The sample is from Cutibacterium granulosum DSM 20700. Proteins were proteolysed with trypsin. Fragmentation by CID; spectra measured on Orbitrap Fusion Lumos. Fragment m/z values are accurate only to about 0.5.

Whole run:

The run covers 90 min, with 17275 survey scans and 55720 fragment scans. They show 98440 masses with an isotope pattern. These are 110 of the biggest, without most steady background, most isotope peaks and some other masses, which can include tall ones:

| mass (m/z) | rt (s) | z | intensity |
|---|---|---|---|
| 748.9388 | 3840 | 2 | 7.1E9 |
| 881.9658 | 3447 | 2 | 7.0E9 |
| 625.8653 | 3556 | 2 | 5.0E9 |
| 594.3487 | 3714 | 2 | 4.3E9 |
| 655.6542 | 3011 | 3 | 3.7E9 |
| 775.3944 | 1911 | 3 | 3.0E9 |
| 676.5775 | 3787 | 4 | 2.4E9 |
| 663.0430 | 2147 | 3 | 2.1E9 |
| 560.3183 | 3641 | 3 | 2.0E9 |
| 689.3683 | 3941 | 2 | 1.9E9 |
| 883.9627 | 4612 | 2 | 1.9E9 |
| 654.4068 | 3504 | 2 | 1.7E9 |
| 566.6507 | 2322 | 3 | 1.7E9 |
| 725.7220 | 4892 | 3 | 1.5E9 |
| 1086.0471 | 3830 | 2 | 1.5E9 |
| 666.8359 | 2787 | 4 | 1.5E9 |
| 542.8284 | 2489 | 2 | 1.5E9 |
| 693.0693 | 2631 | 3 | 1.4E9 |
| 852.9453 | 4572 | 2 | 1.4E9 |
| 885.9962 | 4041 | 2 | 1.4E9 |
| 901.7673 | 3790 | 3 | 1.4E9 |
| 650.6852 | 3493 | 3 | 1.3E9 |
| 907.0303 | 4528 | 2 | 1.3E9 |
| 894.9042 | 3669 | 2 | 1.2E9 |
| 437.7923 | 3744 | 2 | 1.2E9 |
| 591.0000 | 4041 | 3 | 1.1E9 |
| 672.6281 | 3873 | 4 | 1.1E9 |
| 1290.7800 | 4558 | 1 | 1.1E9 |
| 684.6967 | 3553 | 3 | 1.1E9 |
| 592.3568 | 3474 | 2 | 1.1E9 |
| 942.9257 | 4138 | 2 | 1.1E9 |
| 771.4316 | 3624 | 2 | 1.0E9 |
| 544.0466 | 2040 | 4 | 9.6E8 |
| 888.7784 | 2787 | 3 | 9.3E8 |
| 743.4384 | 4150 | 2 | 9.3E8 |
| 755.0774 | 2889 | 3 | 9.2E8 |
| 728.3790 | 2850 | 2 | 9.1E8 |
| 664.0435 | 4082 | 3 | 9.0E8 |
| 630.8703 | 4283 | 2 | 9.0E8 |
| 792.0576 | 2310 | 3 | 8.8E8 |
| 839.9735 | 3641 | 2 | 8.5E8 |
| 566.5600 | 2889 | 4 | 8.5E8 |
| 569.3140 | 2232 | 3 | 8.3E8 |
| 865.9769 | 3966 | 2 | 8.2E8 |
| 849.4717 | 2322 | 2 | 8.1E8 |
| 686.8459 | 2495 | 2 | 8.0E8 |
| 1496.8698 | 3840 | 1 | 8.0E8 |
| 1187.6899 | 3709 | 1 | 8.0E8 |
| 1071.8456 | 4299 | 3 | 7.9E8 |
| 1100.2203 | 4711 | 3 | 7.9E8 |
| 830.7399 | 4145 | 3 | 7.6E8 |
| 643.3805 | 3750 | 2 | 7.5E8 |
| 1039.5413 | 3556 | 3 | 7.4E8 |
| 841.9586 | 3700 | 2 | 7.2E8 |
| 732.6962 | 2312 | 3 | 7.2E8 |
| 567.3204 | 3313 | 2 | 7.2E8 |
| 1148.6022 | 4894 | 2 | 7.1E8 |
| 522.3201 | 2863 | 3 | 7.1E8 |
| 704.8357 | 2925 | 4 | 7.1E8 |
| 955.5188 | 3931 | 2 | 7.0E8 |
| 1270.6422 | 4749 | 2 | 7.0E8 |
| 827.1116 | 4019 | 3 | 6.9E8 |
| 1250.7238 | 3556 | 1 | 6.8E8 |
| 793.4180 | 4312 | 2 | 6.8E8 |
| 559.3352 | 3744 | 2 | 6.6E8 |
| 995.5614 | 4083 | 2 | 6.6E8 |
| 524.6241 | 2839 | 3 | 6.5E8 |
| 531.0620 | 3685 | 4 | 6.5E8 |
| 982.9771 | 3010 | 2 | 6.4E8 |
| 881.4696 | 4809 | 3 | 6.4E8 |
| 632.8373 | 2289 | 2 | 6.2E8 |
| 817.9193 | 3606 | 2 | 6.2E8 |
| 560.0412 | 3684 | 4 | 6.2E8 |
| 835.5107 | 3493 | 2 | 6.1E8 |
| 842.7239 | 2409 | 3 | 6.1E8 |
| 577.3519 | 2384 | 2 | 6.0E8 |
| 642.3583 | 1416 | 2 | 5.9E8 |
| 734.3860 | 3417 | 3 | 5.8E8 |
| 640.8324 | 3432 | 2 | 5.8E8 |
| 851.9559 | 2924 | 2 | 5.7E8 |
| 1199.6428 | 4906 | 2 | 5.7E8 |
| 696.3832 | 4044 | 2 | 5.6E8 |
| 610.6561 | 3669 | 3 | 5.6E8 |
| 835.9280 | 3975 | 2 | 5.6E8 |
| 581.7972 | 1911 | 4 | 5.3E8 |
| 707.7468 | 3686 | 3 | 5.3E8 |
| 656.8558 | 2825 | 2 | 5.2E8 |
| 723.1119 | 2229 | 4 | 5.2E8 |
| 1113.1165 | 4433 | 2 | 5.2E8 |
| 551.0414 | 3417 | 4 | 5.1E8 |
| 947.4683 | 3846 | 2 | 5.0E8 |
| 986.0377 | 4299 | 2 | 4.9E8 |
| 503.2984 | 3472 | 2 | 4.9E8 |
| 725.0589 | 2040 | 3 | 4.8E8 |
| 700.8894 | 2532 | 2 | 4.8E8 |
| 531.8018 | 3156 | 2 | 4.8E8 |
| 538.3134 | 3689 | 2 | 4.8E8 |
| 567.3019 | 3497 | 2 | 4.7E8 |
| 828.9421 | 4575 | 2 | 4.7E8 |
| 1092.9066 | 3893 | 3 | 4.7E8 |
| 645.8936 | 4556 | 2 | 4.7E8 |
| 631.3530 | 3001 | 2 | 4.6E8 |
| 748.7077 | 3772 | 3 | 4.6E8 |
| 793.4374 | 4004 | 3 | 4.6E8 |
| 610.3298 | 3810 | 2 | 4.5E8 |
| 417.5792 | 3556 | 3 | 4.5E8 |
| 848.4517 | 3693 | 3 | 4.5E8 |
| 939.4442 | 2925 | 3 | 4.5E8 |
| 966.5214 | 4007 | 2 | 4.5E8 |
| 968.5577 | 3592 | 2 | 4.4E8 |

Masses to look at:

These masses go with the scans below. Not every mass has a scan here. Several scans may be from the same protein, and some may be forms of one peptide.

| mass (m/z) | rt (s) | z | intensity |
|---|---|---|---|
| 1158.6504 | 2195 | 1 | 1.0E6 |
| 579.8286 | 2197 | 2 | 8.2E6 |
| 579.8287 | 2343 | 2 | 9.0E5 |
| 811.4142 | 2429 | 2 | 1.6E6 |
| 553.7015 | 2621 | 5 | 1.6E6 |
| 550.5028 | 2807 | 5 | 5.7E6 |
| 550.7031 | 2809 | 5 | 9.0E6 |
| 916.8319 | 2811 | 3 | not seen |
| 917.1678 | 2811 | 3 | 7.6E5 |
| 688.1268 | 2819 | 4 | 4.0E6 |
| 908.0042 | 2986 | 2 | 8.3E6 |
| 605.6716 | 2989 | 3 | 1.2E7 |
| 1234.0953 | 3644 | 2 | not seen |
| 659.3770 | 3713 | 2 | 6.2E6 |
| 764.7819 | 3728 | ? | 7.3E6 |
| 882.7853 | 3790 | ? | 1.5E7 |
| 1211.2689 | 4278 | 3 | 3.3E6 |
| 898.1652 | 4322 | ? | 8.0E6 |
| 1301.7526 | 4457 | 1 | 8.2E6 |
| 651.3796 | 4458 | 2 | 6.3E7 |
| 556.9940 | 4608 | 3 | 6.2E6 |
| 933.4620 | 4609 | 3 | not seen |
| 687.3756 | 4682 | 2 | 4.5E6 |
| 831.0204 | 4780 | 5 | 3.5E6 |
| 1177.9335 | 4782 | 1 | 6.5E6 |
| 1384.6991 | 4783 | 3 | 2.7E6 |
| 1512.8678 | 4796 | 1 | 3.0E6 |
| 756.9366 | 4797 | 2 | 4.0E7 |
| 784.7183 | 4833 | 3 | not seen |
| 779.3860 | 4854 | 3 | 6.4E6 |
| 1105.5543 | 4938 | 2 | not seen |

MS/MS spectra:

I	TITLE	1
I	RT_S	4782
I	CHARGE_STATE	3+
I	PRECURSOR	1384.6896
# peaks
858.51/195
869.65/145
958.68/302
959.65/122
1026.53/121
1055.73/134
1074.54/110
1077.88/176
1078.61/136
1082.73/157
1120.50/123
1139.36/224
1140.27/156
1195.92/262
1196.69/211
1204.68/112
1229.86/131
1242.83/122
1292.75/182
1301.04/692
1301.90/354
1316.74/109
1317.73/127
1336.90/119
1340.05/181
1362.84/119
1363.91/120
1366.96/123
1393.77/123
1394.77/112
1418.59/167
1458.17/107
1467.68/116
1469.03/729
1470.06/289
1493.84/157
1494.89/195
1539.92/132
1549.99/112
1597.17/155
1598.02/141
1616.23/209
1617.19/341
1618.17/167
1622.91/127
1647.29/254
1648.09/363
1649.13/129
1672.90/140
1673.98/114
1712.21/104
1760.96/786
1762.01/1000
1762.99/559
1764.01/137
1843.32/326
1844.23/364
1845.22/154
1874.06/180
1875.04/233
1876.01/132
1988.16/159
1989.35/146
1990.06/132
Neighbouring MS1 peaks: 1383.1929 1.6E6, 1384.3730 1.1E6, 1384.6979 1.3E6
Fragment assignments: 958.68 = y(8); 1204.68 = y(10) +MD; 1493.84 = y(13) +TGM; 1760.96 = y(16) +PAV; 1874.06 = y(17) +L; 1418.59 = y(25)++; 1712.21 = y(30)++; 858.51 = b(7); 1316.74 = b(11); 1672.90 = b(14) +QID; 1875.04 = b(33)++; 1317.73 = y(11)-H2O; 1026.53 = b(17)++ or a(9); 1539.92 = b(27)++ or b(13)-H2O; 959.65 = y(8) M+1; 1673.98 = b(14) M+1; 1762.01 = y(16) M+1
Interpretation: DLQEDKEPVFDQIDQ(deam)LHLLLPAVTGMMDTAVFHLDR picked at isotope +1 (outside chance, 30%) or DLQEDKEPVFDQ(deam)IDQLHLLLPAVTGMMDTAVFHLDR picked at isotope +1 (outside chance, 30%) or DLQEDKEPVFDQIDQ(deam)LHLLLPAVTGMMDTAVFHLDR(cit) (outside chance, 5%) or DLQEDKEPVFDQ(deam)IDQLHLLLPAVTGMMDTAVFHLDR(cit) (outside chance, 5%) or anything else (outside chance, 30%)
Protein: Argininosuccinate lyase (argH, A0A9X5LU73), if the peptide is right

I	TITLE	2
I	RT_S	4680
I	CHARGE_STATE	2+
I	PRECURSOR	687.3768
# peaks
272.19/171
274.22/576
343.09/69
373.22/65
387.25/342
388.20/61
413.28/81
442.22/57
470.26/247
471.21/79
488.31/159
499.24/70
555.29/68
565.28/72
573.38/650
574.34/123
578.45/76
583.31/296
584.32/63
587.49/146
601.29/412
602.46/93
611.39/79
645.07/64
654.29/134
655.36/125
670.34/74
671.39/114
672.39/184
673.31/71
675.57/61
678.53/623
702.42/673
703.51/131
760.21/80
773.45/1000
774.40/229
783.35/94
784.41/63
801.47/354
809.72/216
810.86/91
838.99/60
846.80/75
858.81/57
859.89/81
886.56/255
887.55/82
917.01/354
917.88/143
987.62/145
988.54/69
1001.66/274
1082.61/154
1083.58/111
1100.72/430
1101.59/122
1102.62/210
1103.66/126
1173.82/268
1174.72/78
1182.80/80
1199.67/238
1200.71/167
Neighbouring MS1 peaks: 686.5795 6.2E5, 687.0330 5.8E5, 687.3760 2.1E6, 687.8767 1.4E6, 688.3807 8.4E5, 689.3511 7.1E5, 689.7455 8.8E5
Fragment assignments: 274.22 = y(2) +VR; 387.25 = y(3) +L; 573.38 = y(4) +W; 702.42 = y(5) +E; 773.45 = y(6) +A; 886.56 = y(7) +I; 1001.66 = y(8) +D; 1102.62 = y(9) +T; 587.49 = y(10)++ +A; 272.19 = b(3) +SLA; 373.22 = b(4) +T; 488.31 = b(5) +D; 601.29 = b(6) +I; 672.39 = b(7) +A; 801.47 = b(8) +E; 987.62 = b(9) +W; 1100.72 = b(10) +L; 1199.67 = b(11) +V; 555.29 = y(4)-H2O; 578.45 = y(10)-H2O++; 470.26 = b(5)-H2O; 583.31 = b(6)-H2O; 654.29 = b(7)-H2O; 783.35 = b(8)-H2O; 1082.61 = b(10)-H2O; 678.53 = precursor-H2O++; 388.20 = y(3) M+1; 574.34 = y(4) M+1; 584.32 = b(6)-H2O M+1; 602.46 = b(6) M+1; 673.31 = b(7) M+1; 703.51 = y(5) M+1; 774.40 = y(6) M+1; 887.55 = y(7) M+1; 988.54 = b(9) M+1; 1083.58 = b(10)-H2O M+1; 1101.59 = b(10) M+1; 1103.66 = y(9) M+1; 1200.71 = b(11) M+1
Interpretation: SLATDIAEWLVR (secure, 99%)
Protein: Argininosuccinate lyase (argH, A0A9X5LU73)

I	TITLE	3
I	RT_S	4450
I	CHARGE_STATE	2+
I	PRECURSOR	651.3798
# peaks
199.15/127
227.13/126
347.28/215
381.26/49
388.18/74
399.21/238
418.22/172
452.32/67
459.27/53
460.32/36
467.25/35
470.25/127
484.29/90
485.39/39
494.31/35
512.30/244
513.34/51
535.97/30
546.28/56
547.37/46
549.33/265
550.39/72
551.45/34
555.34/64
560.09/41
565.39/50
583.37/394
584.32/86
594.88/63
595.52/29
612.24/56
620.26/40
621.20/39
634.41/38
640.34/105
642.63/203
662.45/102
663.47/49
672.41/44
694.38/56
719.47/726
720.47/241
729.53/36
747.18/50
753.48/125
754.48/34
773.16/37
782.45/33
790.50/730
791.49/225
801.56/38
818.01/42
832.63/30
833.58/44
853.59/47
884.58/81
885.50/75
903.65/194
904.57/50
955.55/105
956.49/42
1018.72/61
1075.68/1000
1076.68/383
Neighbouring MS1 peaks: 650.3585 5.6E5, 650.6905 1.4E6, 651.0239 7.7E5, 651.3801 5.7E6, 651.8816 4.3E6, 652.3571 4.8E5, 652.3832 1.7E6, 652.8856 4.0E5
Fragment assignments: 347.28 = y(3) +SLK; 418.22 = y(4) +A; 549.33 = y(5) +M; 662.45 = y(6) +L; 719.47 = y(7) +G; 790.50 = y(8) +A; 903.65 = y(9) +L; 452.32 = y(9)++; 1018.72 = y(10) +D; 1075.68 = y(11) +G; 594.88 = y(12)++ +I; 227.13 = b(2) +LI; 399.21 = b(4) +GD; 512.30 = b(5) +L; 583.37 = b(6) +A; 640.34 = b(7) +G; 753.48 = b(8) +L; 884.58 = b(9) +M; 955.55 = b(10) +A; 381.26 = b(4)-H2O; 494.31 = b(5)-H2O; 565.39 = b(6)-H2O; 199.15 = a(2); 484.29 = a(5); 555.34 = a(6); 642.63 = precursor-H2O++; 513.34 = b(5) M+1; 550.39 = y(5) M+1; 584.32 = b(6) M+1; 663.47 = y(6) M+1; 720.47 = y(7) M+1; 754.48 = b(8) M+1; 791.49 = y(8) M+1; 904.57 = y(9) M+1; 956.49 = b(10) M+1; 1076.68 = y(11) M+1
Interpretation: LIGDLAGLMASLK (secure, 99%)
Protein: Argininosuccinate lyase (argH, A0A9X5LU73)

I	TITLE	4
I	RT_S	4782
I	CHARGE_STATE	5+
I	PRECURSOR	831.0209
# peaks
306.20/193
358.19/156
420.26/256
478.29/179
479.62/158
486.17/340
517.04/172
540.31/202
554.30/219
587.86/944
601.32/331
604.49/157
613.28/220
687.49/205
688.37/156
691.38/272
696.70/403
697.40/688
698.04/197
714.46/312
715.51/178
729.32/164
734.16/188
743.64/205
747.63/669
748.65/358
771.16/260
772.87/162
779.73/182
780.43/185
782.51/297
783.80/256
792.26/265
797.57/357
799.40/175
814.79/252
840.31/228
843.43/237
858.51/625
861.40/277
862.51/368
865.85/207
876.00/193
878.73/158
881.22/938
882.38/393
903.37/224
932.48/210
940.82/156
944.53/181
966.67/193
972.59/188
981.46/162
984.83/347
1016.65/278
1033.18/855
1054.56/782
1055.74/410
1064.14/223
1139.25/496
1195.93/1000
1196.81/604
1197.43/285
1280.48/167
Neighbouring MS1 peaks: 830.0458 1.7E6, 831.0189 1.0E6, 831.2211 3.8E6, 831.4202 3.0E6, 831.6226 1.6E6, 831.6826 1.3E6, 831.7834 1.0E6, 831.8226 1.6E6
Fragment assignments: 540.31 = y(4); 687.49 = y(5) +F; 747.63 = y(13)++; 881.22 = y(16)++ +PAV; 1033.18 = y(27)+++; 486.17 = b(4); 601.32 = b(5) +D; 729.32 = b(6) +K; 858.51 = b(7) +E; 478.29 = b(8)++ +P; 1054.56 = b(9) +V; 779.73 = b(13)++; 1139.25 = b(19)++; 1195.93 = b(20)++ +L; 1055.74 = b(9) M+1
Interpretation: DLQEDKEPVFDQIDQLHLLLPAVTGMMDTAVFHLDR picked at isotope +1 (probable, 85%) or anything else (outside chance, 15%)
Protein: Argininosuccinate lyase (argH, A0A9X5LU73)

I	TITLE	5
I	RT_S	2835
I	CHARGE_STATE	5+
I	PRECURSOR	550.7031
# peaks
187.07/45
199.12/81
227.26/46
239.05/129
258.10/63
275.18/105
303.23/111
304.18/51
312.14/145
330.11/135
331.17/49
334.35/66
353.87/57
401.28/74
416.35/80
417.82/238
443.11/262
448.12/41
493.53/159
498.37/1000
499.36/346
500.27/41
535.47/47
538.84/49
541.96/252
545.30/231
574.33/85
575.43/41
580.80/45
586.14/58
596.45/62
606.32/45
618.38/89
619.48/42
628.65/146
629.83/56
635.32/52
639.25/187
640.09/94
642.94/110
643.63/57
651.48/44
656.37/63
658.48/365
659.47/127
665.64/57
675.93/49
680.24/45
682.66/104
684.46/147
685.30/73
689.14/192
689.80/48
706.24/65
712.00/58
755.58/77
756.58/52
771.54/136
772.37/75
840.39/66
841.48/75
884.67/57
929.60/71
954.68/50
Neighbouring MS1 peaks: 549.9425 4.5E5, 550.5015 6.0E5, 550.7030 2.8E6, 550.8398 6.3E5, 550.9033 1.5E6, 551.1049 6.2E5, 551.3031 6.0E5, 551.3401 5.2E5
Fragment assignments: 401.28 = y(3) +LIR; 498.37 = y(4) +P; 684.46 = y(5) +W; 755.58 = y(6) +A; 642.94 = y(11)++; 639.25 = y(17)+++; 239.05 = b(2) +TH; 635.32 = b(5) +MQH; 706.24 = b(6) +A; 417.82 = b(7)++ +Q; 618.38 = b(5)-NH3; 689.14 = b(19)+++ or b(6)-NH3; 499.36 = y(4) M+1; 619.48 = b(5)-NH3 M+1; 685.30 = y(5) M+1
Interpretation: THMQHAQPVLLAHHLAAHAWPLIR picked at isotope +1 (secure, 99%)
Protein: Argininosuccinate lyase (argH, A0A9X5LU73)

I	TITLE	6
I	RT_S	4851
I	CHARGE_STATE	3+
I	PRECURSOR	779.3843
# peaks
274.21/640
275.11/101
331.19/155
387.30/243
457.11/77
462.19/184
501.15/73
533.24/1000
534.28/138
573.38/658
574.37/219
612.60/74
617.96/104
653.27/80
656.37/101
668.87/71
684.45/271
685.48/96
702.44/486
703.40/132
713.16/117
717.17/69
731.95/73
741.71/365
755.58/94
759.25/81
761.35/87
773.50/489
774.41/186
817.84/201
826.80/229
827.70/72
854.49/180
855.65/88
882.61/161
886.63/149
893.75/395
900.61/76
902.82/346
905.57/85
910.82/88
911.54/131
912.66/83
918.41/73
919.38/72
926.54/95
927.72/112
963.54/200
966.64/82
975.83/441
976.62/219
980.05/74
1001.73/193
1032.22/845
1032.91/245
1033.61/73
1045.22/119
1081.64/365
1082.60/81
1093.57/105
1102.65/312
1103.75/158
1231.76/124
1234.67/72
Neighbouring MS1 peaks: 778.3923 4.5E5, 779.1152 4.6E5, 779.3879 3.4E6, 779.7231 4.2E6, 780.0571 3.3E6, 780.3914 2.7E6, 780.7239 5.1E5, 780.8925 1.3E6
Compared with scan 2, the neutral mass is about 962.39 Da heavier. Shared peaks include that scan's y(2), y(3), y(4), y(5), y(6), y(7) and y(9). Shifted by that mass: that scan's b(3) to 1234.67 (b(12) here).
Fragment assignments: 274.21 = y(2) +VR; 387.30 = y(3) +L; 573.38 = y(4) +W; 702.44 = y(5) +E; 773.50 = y(6) +A; 886.63 = y(7) +I; 1102.65 = y(9) +TD; 761.35 = y(13)++; 902.82 = y(16)++ +PEG; 331.19 = b(3) +MAQ; 462.19 = b(4) +M; 533.24 = b(5) +A; 759.25 = b(7) +PE; 963.54 = b(9) +GF; 1234.67 = b(12) +SLA; 617.96 = b(12)++; 817.84 = b(16)++; 882.61 = b(17)++ +E; 975.83 = b(18)++ +W; 1032.22 = b(19)++ +L; 1081.64 = b(20)++ +V; 684.45 = y(5)-H2O; 966.64 = b(18)-H2O++; 534.28 = b(5) M+1; 574.37 = y(4) M+1; 685.48 = y(5)-H2O M+1; 703.40 = y(5) M+1; 774.41 = y(6) M+1; 1103.75 = y(9) M+1
Interpretation: MAQMAPEGFSLATDIAEWLVR (secure, 99%)
Protein: Argininosuccinate lyase (argH, A0A9X5LU73)

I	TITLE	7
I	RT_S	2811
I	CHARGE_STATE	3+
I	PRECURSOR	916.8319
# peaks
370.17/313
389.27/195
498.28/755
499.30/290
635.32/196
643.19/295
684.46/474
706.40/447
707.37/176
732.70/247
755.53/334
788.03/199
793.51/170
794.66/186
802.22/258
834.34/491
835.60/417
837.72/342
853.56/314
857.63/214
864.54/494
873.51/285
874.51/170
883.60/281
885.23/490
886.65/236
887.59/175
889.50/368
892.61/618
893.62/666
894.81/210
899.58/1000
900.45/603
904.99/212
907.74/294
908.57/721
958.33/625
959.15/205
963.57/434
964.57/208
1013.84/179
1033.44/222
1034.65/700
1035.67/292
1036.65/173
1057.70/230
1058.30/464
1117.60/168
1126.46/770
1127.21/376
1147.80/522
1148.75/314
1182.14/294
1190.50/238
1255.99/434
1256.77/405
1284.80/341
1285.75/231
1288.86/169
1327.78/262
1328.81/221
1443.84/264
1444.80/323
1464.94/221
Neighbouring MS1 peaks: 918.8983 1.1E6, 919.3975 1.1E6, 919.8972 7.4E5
Fragment assignments: 684.46 = y(5); 755.53 = y(6) +A; 892.61 = y(7) +H; 963.57 = y(8) +A; 1034.65 = y(9) +A; 1147.80 = y(10) +L; 1284.80 = y(11) +H; 643.19 = y(11)++; 958.33 = y(17)++; 1057.70 = y(19)++ +AQ; 1190.50 = y(21)++ +QH; 1255.99 = y(22)++ +M; 837.72 = y(22)+++; 883.60 = y(23)+++ +H; 370.17 = b(3) +THM; 498.28 = b(4) +Q; 635.32 = b(5) +H; 706.40 = b(6) +A; 834.34 = b(7) +Q; 1327.78 = b(12); 1464.94 = b(13) +H; 893.62 = b(16)++ +HLA; 1033.44 = b(19)++ +AHA; 1126.46 = y(20)++ or b(20)++; 499.30 = b(4) M+1; 707.37 = b(6) M+1; 964.57 = y(8) M+1; 1035.67 = y(9) M+1; 1148.75 = y(10) M+1; 1285.75 = y(11) M+1; 1328.81 = b(12) M+1
Interpretation: THMQHAQPVLLAHHLAAHAWPLIR (secure, 99%)
Protein: Argininosuccinate lyase (argH, A0A9X5LU73)

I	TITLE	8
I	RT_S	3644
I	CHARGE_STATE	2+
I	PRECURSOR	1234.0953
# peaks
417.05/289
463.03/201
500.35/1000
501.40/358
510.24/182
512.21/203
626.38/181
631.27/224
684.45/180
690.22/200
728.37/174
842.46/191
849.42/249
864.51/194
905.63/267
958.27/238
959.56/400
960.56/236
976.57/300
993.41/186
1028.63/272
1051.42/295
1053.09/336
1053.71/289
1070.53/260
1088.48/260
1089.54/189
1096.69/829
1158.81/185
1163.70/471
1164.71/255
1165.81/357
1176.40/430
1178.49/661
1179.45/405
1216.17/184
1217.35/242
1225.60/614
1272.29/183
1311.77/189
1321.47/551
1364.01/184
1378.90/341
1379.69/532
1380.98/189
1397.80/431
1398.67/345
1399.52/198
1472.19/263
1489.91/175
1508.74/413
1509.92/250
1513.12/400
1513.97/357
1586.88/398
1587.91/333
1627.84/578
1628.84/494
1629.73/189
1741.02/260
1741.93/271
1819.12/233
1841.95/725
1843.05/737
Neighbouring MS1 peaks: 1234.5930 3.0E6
Fragment assignments: 500.35 = y(4); 1163.70 = y(11); 1397.80 = y(13) +SF; 1627.84 = y(15) +DD; 1741.02 = y(16) +L; 1841.95 = y(17) +T; 626.38 = b(5); 1070.53 = b(9); 510.24 = b(4)-NH3; 501.40 = y(4) M+1; 1164.71 = y(11) M+1; 1398.67 = y(13) M+1; 1628.84 = y(15) M+1; 1741.93 = y(16) M+1; 1843.05 = y(17) M+1
Interpretation: EFSYVTLDDSFSTGSSIMPQKK (probable, 90%)
Protein: Argininosuccinate lyase (argH, A0A9X5LU73)

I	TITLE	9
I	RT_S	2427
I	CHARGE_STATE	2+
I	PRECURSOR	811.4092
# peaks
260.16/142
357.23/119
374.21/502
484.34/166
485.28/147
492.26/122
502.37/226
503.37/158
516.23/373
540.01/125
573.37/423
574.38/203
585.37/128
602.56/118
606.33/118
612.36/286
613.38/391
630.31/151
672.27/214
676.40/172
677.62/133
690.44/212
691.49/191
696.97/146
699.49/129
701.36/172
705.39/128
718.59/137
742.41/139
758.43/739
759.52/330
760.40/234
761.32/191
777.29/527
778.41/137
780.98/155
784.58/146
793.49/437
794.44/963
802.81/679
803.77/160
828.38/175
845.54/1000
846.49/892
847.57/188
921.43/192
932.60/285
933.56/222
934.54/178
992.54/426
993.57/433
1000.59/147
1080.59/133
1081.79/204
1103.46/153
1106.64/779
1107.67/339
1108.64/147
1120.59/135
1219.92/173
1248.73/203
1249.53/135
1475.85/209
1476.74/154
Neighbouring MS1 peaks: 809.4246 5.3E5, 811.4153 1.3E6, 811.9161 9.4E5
Fragment assignments: 260.16 = y(2) +IK; 374.21 = y(3) +N; 502.37 = y(4) +Q; 573.37 = y(5) +A; 701.36 = y(6) +Q; 758.43 = y(7) +G; 845.54 = y(8) +S; 992.54 = y(9) +F; 1106.64 = y(10) +N; 1219.92 = y(11) +L; 718.59 = y(13)++ +DT; 516.23 = b(5); 630.31 = b(6) +N; 777.29 = b(7) +F; 921.43 = b(9) +SG; 1120.59 = b(11) +QA; 1248.73 = b(12) +Q; 1475.85 = b(14) +NI; 357.23 = y(3)-NH3; 484.34 = y(4)-H2O; 828.38 = y(8)-NH3; 612.36 = b(6)-H2O; 613.38 = b(6)-NH3; 1103.46 = b(11)-NH3; 802.81 = precursor-H2O++; 574.38 = y(5) M+1; 759.52 = y(7) M+1; 778.41 = b(7) M+1; 1107.67 = y(10) M+1; 1476.74 = b(14) M+1
Interpretation: VSDTLNFSGQAQNIK (probable, 90%)
Protein: Endolytic murein transglycosylase (mltG, A0A9X5LUW3)

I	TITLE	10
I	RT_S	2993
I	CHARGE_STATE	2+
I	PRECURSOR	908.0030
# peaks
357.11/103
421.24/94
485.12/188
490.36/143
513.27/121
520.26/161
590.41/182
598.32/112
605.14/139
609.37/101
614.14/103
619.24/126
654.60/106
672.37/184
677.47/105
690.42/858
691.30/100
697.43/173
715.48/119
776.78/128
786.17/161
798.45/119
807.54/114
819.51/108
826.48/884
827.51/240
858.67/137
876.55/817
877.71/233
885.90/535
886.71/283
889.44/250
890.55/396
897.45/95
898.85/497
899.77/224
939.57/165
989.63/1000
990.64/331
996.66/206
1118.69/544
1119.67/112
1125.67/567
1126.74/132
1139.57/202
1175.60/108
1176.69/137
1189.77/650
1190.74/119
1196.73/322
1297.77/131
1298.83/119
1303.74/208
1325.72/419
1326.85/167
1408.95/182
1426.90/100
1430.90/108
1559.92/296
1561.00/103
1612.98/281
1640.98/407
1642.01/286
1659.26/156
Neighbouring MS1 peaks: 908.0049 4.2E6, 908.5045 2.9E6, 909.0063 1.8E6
Fragment assignments: 490.36 = y(4); 690.42 = y(6) +TV; 819.51 = y(7) +E; 876.55 = y(8) +G; 989.63 = y(9) +L; 1118.69 = y(10) +E; 1189.77 = y(11) +A; 1430.90 = y(13) +QL; 1559.92 = y(14) +E; 858.67 = y(15)++ +R; 513.27 = b(4); 697.43 = b(6) +LA; 826.48 = b(7) +E; 939.57 = b(8) +L; 996.66 = b(9) +G; 1125.67 = b(10) +E; 614.14 = b(11)++ +T; 1325.72 = b(12) +V; 1426.90 = b(13) +T; 1640.98 = b(15) +TL; 609.37 = b(5)-NH3; 798.45 = a(7); 1297.77 = a(12); 1612.98 = a(15); 898.85 = precursor-H2O++; 691.30 = y(6) M+1; 827.51 = b(7) M+1; 877.71 = y(8) M+1; 990.64 = y(9) M+1; 1119.67 = y(10) M+1; 1126.74 = b(10) M+1; 1190.74 = y(11) M+1; 1326.85 = b(12) M+1; 1561.00 = y(14) M+1; 1642.01 = b(15) M+1
Interpretation: VREQLAELGETVTTLR (secure, 99%)
Protein: Argininosuccinate lyase (argH, A0A9X5LU73)

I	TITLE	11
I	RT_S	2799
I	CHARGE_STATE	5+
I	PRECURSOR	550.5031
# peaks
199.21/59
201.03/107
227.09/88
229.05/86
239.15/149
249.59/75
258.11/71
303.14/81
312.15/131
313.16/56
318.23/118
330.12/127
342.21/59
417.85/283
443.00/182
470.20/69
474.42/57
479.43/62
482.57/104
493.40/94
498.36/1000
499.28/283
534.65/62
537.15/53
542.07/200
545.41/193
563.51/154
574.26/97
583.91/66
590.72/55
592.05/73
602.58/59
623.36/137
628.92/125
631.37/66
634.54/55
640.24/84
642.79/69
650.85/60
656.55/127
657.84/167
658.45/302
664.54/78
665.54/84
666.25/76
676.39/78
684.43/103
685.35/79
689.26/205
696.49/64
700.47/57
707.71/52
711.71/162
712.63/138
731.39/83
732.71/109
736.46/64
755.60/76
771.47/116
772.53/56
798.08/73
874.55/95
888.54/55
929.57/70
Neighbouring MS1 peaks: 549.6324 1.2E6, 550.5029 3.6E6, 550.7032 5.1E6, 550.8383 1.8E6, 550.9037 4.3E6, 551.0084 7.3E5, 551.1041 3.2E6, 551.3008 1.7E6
Fragment assignments: 498.36 = y(4); 684.43 = y(5) +W; 755.60 = y(6) +A; 482.57 = y(8)++ +AH; 711.71 = y(12)++; 239.15 = b(2) +TH; 318.23 = b(5)++ +MQH; 417.85 = b(7)++ +AQ; 628.92 = b(11)++; 664.54 = b(12)++ +A; 665.54 = b(18)+++; 874.55 = y(7)-H2O; 342.21 = a(3); 689.26 = b(6)-NH3 or b(19)+++; 499.28 = y(4) M+1
Interpretation: THMQHAQPVLLAHHLAAHAWPLIR (secure, 99%)
Protein: Argininosuccinate lyase (argH, A0A9X5LU73)

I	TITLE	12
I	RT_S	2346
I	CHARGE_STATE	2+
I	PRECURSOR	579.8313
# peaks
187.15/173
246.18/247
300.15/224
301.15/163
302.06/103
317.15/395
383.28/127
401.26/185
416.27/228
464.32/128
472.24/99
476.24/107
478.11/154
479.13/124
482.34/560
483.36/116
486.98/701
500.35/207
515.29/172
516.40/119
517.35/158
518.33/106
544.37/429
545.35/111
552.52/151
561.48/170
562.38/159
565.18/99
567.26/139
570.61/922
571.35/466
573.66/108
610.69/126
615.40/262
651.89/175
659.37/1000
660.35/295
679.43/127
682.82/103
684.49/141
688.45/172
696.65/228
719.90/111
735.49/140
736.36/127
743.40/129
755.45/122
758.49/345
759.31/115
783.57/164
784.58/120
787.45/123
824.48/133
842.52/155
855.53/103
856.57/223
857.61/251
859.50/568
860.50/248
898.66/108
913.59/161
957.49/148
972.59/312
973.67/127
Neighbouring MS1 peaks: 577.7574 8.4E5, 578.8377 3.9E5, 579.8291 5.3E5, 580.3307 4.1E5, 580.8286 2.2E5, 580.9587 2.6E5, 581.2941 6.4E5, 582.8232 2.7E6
Fragment assignments: 246.18 = y(2) +AR; 317.15 = y(3) +A; 416.27 = y(4) +V; 544.37 = y(6) +GA; 659.37 = y(7) +D; 758.49 = y(8) +V; 859.50 = y(9) +T; 972.59 = y(10) +L; 486.98 = y(10)++; 187.15 = b(2) +SV; 401.26 = b(4) +LT; 500.35 = b(5) +V; 615.40 = b(6) +D; 743.40 = b(8) +GA; 842.52 = b(9) +V; 913.59 = b(10) +A; 383.28 = b(4)-H2O; 482.34 = b(5)-H2O; 824.48 = b(9)-H2O; 472.24 = a(5); 300.15 = b(3) or y(3)-NH3; 570.61 = precursor-H2O++; 483.36 = b(5)-H2O M+1; 545.35 = y(6) M+1; 660.35 = y(7) M+1; 759.31 = y(8) M+1; 860.50 = y(9) M+1; 973.67 = y(10) M+1
Interpretation: SVLTVDGAVAAR (secure, 99%)
Protein: Argininosuccinate lyase (argH, A0A9X5LU73)

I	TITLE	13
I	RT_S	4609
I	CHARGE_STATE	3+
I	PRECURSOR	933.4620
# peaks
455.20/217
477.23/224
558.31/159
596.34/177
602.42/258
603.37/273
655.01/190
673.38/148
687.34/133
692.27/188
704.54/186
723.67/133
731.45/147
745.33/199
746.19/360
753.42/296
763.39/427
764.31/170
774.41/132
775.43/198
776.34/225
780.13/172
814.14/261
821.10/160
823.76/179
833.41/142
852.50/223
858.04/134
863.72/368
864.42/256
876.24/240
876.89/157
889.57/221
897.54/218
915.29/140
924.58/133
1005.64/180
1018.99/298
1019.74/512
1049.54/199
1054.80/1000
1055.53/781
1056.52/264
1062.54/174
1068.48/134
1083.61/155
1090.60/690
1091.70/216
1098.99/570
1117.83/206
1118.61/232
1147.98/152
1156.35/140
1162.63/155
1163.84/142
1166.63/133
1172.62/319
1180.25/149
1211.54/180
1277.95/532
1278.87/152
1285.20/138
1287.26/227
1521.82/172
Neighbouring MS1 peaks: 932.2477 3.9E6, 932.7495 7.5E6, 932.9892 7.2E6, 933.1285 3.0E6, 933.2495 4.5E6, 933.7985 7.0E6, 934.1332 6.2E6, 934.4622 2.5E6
Fragment assignments: 602.42 = y(5); 889.57 = y(8) +EAS; 746.19 = y(21)+++; 1019.74 = b(19)++; 1055.53 = b(20)++ +A; 1098.99 = b(21)++ +S
Interpretation: EVYTAANEDTARAALDAFEASELGRK (probable, 90%)
Protein: Mutator family transposase (L860_07650, A0A9X5R2M2)

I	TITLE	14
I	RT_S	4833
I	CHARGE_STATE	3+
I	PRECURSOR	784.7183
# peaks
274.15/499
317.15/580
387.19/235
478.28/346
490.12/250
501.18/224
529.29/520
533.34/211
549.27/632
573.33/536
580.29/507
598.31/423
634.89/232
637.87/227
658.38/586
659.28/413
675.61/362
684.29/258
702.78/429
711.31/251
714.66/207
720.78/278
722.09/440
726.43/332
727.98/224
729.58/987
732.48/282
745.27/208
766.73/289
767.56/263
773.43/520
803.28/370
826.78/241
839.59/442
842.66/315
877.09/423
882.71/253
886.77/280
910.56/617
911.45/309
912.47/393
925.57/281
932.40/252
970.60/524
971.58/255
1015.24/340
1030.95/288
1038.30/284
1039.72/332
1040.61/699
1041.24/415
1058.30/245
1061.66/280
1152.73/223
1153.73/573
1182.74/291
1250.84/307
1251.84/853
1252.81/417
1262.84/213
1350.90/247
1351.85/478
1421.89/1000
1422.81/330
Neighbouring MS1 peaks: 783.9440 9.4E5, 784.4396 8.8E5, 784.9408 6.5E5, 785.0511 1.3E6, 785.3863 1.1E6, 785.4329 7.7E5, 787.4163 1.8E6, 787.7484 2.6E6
Compared with scan 6, this peptide measures about 16.00 Da heavier. The peaks in common include that scan's y(2), y(3), y(4), y(6) and y(7). Moved by the same mass: that scan's b(4) to 478.28, b(5) to 549.27.
Fragment assignments: 274.15 = y(2) +VR; 387.19 = y(3) +L; 573.33 = y(4) +W; 773.43 = y(6) +AE; 886.77 = y(7) +I; 478.28 = b(4); 549.27 = b(5) +A; 684.29 = y(5)-H2O; 634.89 = y(11)-H2O++; 1030.95 = b(19)-H2O++
Interpretation: M(ox)AQMAPEGFSLATDIAEWLVR (favoured, 70%) or MAQM(ox)APEGFSLATDIAEWLVR (outside chance, 30%)
Same sequence; the site is what is uncertain.
Protein: Argininosuccinate lyase (argH, A0A9X5LU73)

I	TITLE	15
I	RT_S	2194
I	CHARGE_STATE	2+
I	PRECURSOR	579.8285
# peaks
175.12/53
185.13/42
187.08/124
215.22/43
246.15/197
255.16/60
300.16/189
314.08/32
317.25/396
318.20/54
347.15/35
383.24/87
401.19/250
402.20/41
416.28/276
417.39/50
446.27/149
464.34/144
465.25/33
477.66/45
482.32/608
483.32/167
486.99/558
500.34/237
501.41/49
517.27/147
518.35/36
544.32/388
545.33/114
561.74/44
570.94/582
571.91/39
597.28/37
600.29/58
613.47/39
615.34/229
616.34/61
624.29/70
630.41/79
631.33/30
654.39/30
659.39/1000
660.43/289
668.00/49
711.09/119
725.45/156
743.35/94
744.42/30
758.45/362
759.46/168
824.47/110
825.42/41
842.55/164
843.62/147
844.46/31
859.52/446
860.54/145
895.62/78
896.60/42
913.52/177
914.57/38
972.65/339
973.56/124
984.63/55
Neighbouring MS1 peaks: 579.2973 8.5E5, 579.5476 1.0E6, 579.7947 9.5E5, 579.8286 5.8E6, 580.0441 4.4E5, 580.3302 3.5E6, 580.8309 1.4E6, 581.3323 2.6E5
The same precursor as scan 12, but 3 min earlier. The peaks in common include that scan's y(3), y(4), y(6), y(7), y(8), y(9), y(10) and y(10)++.
Fragment assignments: 175.12 = y(1) +R; 246.15 = y(2) +A; 317.25 = y(3) +A; 416.28 = y(4) +V; 544.32 = y(6) +GA; 659.39 = y(7) +D; 758.45 = y(8) +V; 859.52 = y(9) +T; 972.65 = y(10) +L; 486.99 = y(10)++; 187.08 = b(2) +SV; 401.19 = b(4) +LT; 500.34 = b(5) +V; 615.34 = b(6) +D; 743.35 = b(8) +GA; 842.55 = b(9) +V; 913.52 = b(10) +A; 984.63 = b(11) +A; 383.24 = b(4)-H2O; 482.32 = b(5)-H2O; 597.28 = b(6)-H2O; 654.39 = b(7)-H2O; 725.45 = b(8)-H2O; 824.47 = b(9)-H2O; 895.62 = b(10)-H2O; 300.16 = b(3) or y(3)-NH3; 570.94 = precursor-H2O++; 402.20 = b(4) M+1; 417.39 = y(4) M+1; 483.32 = b(5)-H2O M+1; 501.41 = b(5) M+1; 545.33 = y(6) M+1; 616.34 = b(6) M+1; 660.43 = y(7) M+1; 744.42 = b(8) M+1; 759.46 = y(8) M+1; 825.42 = b(9)-H2O M+1; 860.54 = y(9) M+1; 896.60 = b(10)-H2O M+1; 914.57 = b(10) M+1; 973.56 = y(10) M+1
Interpretation: SVLTVDGAVAAR (secure, 99%)
Protein: Argininosuccinate lyase (argH, A0A9X5LU73)

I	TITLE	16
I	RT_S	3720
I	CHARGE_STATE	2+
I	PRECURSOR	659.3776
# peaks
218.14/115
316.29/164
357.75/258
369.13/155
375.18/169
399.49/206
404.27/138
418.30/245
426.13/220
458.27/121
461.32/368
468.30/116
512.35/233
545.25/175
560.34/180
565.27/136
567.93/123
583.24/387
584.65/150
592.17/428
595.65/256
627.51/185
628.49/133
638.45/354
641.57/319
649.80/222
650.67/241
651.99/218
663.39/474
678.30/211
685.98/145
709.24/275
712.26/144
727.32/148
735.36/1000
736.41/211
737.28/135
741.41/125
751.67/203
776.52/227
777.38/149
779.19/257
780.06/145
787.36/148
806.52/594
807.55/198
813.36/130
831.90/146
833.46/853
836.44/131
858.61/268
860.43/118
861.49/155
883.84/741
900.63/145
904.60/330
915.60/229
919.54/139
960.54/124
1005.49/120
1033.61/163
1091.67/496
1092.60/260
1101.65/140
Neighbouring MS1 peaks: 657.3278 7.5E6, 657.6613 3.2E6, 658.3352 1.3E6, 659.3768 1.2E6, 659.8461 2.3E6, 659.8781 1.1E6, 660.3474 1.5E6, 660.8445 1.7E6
Compared with scan 3, this peptide measures about 16.00 Da heavier. Recurring here: that scan's b(5), b(6) and y(4). Moved by the same mass: scan 3's b(9) to 900.63, y(5) to 565.27, y(6) to 678.30, y(7) to 735.36, y(8) to 806.52.
Fragment assignments: 418.30 = y(4); 565.27 = y(5) +M(ox); 678.30 = y(6) +L; 735.36 = y(7) +G; 806.52 = y(8) +A; 919.54 = y(9) +L; 1091.67 = y(11) +GD; 512.35 = b(5); 583.24 = b(6) +A; 900.63 = b(9) +GLM(ox); 650.67 = precursor-H2O++; 736.41 = y(7) M+1; 807.55 = y(8) M+1; 1092.60 = y(11) M+1
Interpretation: LIGDLAGLM(ox)ASLK (secure, 99%)
Protein: Argininosuccinate lyase (argH, A0A9X5LU73)

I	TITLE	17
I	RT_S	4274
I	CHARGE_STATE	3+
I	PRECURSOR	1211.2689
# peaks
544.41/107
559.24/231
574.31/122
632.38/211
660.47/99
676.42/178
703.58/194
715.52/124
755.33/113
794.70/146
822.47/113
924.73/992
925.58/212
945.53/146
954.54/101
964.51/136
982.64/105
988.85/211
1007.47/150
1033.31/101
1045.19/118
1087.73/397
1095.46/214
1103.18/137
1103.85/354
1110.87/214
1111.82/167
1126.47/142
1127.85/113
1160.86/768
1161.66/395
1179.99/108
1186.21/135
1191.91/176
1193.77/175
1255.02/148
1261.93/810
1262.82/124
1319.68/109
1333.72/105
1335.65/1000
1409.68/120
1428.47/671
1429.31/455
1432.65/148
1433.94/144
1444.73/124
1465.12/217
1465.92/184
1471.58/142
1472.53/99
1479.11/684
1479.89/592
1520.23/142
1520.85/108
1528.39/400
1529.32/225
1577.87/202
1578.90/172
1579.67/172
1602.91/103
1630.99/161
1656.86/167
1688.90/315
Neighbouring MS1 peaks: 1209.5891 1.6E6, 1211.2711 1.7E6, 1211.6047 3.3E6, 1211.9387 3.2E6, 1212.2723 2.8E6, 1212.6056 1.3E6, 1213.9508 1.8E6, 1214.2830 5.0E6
Fragment assignments: none
Interpretation: no peptide assigned

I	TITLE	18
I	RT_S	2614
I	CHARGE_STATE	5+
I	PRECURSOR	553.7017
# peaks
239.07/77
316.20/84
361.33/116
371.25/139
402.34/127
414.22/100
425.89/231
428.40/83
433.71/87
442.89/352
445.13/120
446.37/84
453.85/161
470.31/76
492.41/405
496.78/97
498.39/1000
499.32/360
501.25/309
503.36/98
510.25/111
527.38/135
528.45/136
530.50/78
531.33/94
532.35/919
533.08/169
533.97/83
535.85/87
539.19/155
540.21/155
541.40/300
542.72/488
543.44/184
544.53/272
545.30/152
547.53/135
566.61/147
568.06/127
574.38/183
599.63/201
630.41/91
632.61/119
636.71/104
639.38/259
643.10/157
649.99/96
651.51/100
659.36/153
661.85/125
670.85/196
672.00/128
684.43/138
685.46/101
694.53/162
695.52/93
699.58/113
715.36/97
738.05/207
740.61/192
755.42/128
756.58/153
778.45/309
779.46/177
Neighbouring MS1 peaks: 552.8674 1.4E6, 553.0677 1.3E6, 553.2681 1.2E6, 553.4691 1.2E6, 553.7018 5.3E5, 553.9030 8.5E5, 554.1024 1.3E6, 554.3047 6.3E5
Compared with scan 11, this peptide measures about 15.99 Da heavier. The peaks in common include that scan's b(2), y(4), y(5) and y(6). Moved by the same mass, divided by the ion's charge: that scan's b(7)++ to 425.89.
Fragment assignments: 498.39 = y(4); 684.43 = y(5) +W; 755.42 = y(6) +A; 239.07 = b(2) +TH; 425.89 = b(7)++; 530.50 = y(14)-NH3+++; 499.32 = y(4) M+1
Interpretation: THM(ox)QHAQPVLLAHHLAAHAWPLIR (secure, 99%)
Protein: Argininosuccinate lyase (argH, A0A9X5LU73)

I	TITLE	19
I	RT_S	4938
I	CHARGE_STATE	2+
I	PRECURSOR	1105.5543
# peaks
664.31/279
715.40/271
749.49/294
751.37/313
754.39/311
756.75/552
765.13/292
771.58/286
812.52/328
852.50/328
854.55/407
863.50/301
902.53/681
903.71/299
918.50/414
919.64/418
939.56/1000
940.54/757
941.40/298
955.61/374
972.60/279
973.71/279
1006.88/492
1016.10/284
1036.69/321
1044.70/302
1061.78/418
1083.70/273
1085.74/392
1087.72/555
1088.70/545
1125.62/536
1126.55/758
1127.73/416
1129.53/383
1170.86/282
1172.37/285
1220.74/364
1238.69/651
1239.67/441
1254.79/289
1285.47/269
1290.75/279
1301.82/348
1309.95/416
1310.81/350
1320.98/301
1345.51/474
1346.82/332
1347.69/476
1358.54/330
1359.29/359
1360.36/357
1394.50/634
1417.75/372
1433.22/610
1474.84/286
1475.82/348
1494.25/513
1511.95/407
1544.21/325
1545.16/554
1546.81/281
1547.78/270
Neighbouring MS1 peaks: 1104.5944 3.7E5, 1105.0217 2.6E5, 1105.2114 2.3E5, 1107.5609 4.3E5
Fragment assignments: 751.37 = y(5); 852.50 = y(6) +T; 939.56 = y(7) +S; 1125.62 = y(9) +SV; 1238.69 = y(10) +L; 1309.95 = y(11) +A; 972.60 = b(11); 1085.74 = b(12) +L; 1546.81 = y(14)-H2O; 812.52 = b(9)-H2O; 940.54 = y(7) M+1; 1239.67 = y(10) M+1; 1310.81 = y(11) M+1; 1547.78 = y(14)-H2O M+1
Interpretation: FAGGPSEALAALSVSTQFDWR (probable, 90%)
Protein: Argininosuccinate lyase (argH, A0A9X5LU73)

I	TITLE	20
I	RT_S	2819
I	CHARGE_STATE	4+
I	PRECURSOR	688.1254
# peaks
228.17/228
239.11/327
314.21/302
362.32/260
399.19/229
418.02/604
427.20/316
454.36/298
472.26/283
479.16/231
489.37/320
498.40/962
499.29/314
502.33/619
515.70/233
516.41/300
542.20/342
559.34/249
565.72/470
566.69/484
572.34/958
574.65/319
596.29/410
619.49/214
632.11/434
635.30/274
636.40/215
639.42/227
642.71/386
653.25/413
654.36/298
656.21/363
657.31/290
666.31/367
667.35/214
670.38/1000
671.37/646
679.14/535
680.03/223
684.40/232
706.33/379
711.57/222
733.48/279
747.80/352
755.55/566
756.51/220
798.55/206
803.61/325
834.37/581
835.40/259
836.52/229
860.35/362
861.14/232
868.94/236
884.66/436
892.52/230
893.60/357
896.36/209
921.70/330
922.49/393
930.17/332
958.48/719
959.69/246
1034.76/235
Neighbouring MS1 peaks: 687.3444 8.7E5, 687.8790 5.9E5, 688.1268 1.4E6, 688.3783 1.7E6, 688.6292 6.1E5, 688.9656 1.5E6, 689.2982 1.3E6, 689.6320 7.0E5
Fragment assignments: 498.40 = y(4); 684.40 = y(5) +W; 755.55 = y(6) +A; 892.52 = y(7) +H; 1034.76 = y(9) +AA; 711.57 = y(12)++ +HHL; 803.61 = y(14)++ +LA; 860.35 = y(15)++ +L; 958.48 = y(17)++ +PV; 639.42 = y(17)+++; 239.11 = b(2) +TH; 635.30 = b(5) +MQH; 706.33 = b(6) +A; 834.37 = b(7) +Q; 418.02 = b(7)++; 515.70 = b(9)++ +PV; 893.60 = b(16)++; 596.29 = b(16)+++; 572.34 = b(10)++ or b(15)+++; 499.29 = y(4) M+1; 756.51 = y(6) M+1; 835.40 = b(7) M+1
Interpretation: THMQHAQPVLLAHHLAAHAWPLIR picked at isotope +1 (secure, 98%)
Protein: Argininosuccinate lyase (argH, A0A9X5LU73)

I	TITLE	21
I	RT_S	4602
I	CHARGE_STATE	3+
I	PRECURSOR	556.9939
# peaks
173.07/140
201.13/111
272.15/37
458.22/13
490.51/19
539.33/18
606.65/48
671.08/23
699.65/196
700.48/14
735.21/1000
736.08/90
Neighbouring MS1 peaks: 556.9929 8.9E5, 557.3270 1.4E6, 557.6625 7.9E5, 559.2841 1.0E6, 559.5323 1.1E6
Fragment assignments: 606.65 = y(10)++; 671.08 = y(11)++ +E; 699.65 = y(12)++ +G; 735.21 = y(13)++ +A; 201.13 = b(2) +SL; 272.15 = b(3) +A; 458.22 = b(5) +GE; 173.07 = a(2)
Interpretation: SLAGEVLDLVEVLRR (probable, 90%)
Protein: Argininosuccinate lyase (argH, A0A9X5LU73)

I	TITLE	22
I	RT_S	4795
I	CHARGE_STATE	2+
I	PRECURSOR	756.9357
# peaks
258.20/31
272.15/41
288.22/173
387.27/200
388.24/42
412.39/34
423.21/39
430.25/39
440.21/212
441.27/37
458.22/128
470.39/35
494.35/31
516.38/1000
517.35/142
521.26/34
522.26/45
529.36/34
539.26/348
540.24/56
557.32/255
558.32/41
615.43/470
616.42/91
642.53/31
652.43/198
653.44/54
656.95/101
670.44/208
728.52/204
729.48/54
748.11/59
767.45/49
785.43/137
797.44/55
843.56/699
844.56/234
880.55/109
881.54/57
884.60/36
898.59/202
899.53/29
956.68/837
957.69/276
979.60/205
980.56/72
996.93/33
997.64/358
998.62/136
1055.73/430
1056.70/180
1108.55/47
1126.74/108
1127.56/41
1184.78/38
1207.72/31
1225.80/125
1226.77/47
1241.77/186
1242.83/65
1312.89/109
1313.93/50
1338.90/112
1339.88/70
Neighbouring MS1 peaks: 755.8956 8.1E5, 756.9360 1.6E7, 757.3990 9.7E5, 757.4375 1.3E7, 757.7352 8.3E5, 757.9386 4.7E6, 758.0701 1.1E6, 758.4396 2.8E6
Compared with scan 21, the neutral mass is about 156.10 Da lighter. The peaks in common include that scan's b(3) and b(5). Shifted by that mass, divided by the ion's charge: that scan's y(13)++ to 656.95 (y(12)++ here).
Fragment assignments: 288.22 = y(2) +LR; 387.27 = y(3) +V; 516.38 = y(4) +E; 615.43 = y(5) +V; 728.52 = y(6) +L; 843.56 = y(7) +D; 956.68 = y(8) +L; 1055.73 = y(9) +V; 1184.78 = y(10) +E; 1241.77 = y(11) +G; 1312.89 = y(12) +A; 656.95 = y(12)++; 272.15 = b(3) +SLA; 458.22 = b(5) +GE; 557.32 = b(6) +V; 670.44 = b(7) +L; 785.43 = b(8) +D; 898.59 = b(9) +L; 997.64 = b(10) +V; 1126.74 = b(11) +E; 1225.80 = b(12) +V; 1338.90 = b(13) +L; 440.21 = b(5)-H2O; 539.26 = b(6)-H2O; 652.43 = b(7)-H2O; 767.45 = b(8)-H2O; 880.55 = b(9)-H2O; 979.60 = b(10)-H2O; 1207.72 = b(12)-H2O; 430.25 = a(5); 529.36 = a(6); 642.53 = a(7); 748.11 = precursor-H2O++; 388.24 = y(3) M+1; 517.35 = y(4) M+1; 540.24 = b(6)-H2O M+1; 558.32 = b(6) M+1; 616.42 = y(5) M+1; 729.48 = y(6) M+1; 844.56 = y(7) M+1; 899.53 = b(9) M+1; 957.69 = y(8) M+1; 980.56 = b(10)-H2O M+1; 998.62 = b(10) M+1; 1056.70 = y(9) M+1; 1127.56 = b(11) M+1; 1226.77 = b(12) M+1; 1242.83 = y(11) M+1; 1313.93 = y(12) M+1; 1339.88 = b(13) M+1
Interpretation: SLAGEVLDLVEVLR (secure, 99%)
Protein: Argininosuccinate lyase (argH, A0A9X5LU73)

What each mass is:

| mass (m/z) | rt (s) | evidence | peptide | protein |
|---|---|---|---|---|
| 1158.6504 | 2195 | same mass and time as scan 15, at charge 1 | SVLTVDGAVAAR | argH |
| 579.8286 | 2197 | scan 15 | SVLTVDGAVAAR | argH |
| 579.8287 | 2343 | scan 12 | SVLTVDGAVAAR | argH |
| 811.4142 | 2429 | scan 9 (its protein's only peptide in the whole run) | VSDTLNFSGQAQNIK | mltG (rests on one peptide) |
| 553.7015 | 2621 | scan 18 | THM(ox)QHAQPVLLAHHLAAHAWPLIR | argH |
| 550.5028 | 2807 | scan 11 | THMQHAQPVLLAHHLAAHAWPLIR | argH |
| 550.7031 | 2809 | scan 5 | THMQHAQPVLLAHHLAAHAWPLIR picked at isotope +1 | argH |
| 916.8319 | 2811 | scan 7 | THMQHAQPVLLAHHLAAHAWPLIR | argH |
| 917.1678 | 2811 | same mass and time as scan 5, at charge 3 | THMQHAQPVLLAHHLAAHAWPLIR picked at isotope +1 | argH |
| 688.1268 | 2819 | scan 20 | THMQHAQPVLLAHHLAAHAWPLIR picked at isotope +1 | argH |
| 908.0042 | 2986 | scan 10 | VREQLAELGETVTTLR | argH |
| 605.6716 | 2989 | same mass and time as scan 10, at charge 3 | VREQLAELGETVTTLR | argH |
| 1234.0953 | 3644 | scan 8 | EFSYVTLDDSFSTGSSIMPQKK | argH |
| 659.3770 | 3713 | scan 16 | LIGDLAGLM(ox)ASLK | argH |
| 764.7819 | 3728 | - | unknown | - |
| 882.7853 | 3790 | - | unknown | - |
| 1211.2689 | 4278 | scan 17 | unknown | - |
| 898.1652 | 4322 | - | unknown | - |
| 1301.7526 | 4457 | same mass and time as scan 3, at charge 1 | LIGDLAGLMASLK | argH |
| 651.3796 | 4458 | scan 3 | LIGDLAGLMASLK | argH |
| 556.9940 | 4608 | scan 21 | SLAGEVLDLVEVLRR | argH |
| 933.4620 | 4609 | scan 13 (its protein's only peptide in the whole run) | EVYTAANEDTARAALDAFEASELGRK | Mutator family transposase (A0A9X5R2M2) (rests on one peptide) |
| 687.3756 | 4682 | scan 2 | SLATDIAEWLVR | argH |
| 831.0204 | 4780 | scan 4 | DLQEDKEPVFDQIDQLHLLLPAVTGMMDTAVFHLDR picked at isotope +1 | argH |
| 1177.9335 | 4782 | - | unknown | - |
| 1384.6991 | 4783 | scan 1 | DLQEDKEPVFDQIDQ(deam)LHLLLPAVTGMMDTAVFHLDR picked at isotope +1 (only a guess) | argH, if the peptide is right |
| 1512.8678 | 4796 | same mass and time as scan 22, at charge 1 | SLAGEVLDLVEVLR | argH |
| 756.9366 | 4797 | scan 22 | SLAGEVLDLVEVLR | argH |
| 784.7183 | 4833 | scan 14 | M(ox)AQMAPEGFSLATDIAEWLVR (site uncertain) | argH |
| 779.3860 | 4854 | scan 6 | MAQMAPEGFSLATDIAEWLVR | argH |
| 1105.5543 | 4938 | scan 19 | FAGGPSEALAALSVSTQFDWR | argH |

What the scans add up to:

- Scans 2, 3, 4, 5, 6, 7, 8, 10, 11, 12, 14, 15, 16, 18, 19, 20, 21 and 22: 11 peptides of Argininosuccinate lyase (argH, A0A9X5LU73). These scans cover residues 8-28, 127-141, 155-178, 263-284, 299-311, 320-376, 423-434 and 445-460 of its 469 residues. Scan 1 may belong here too.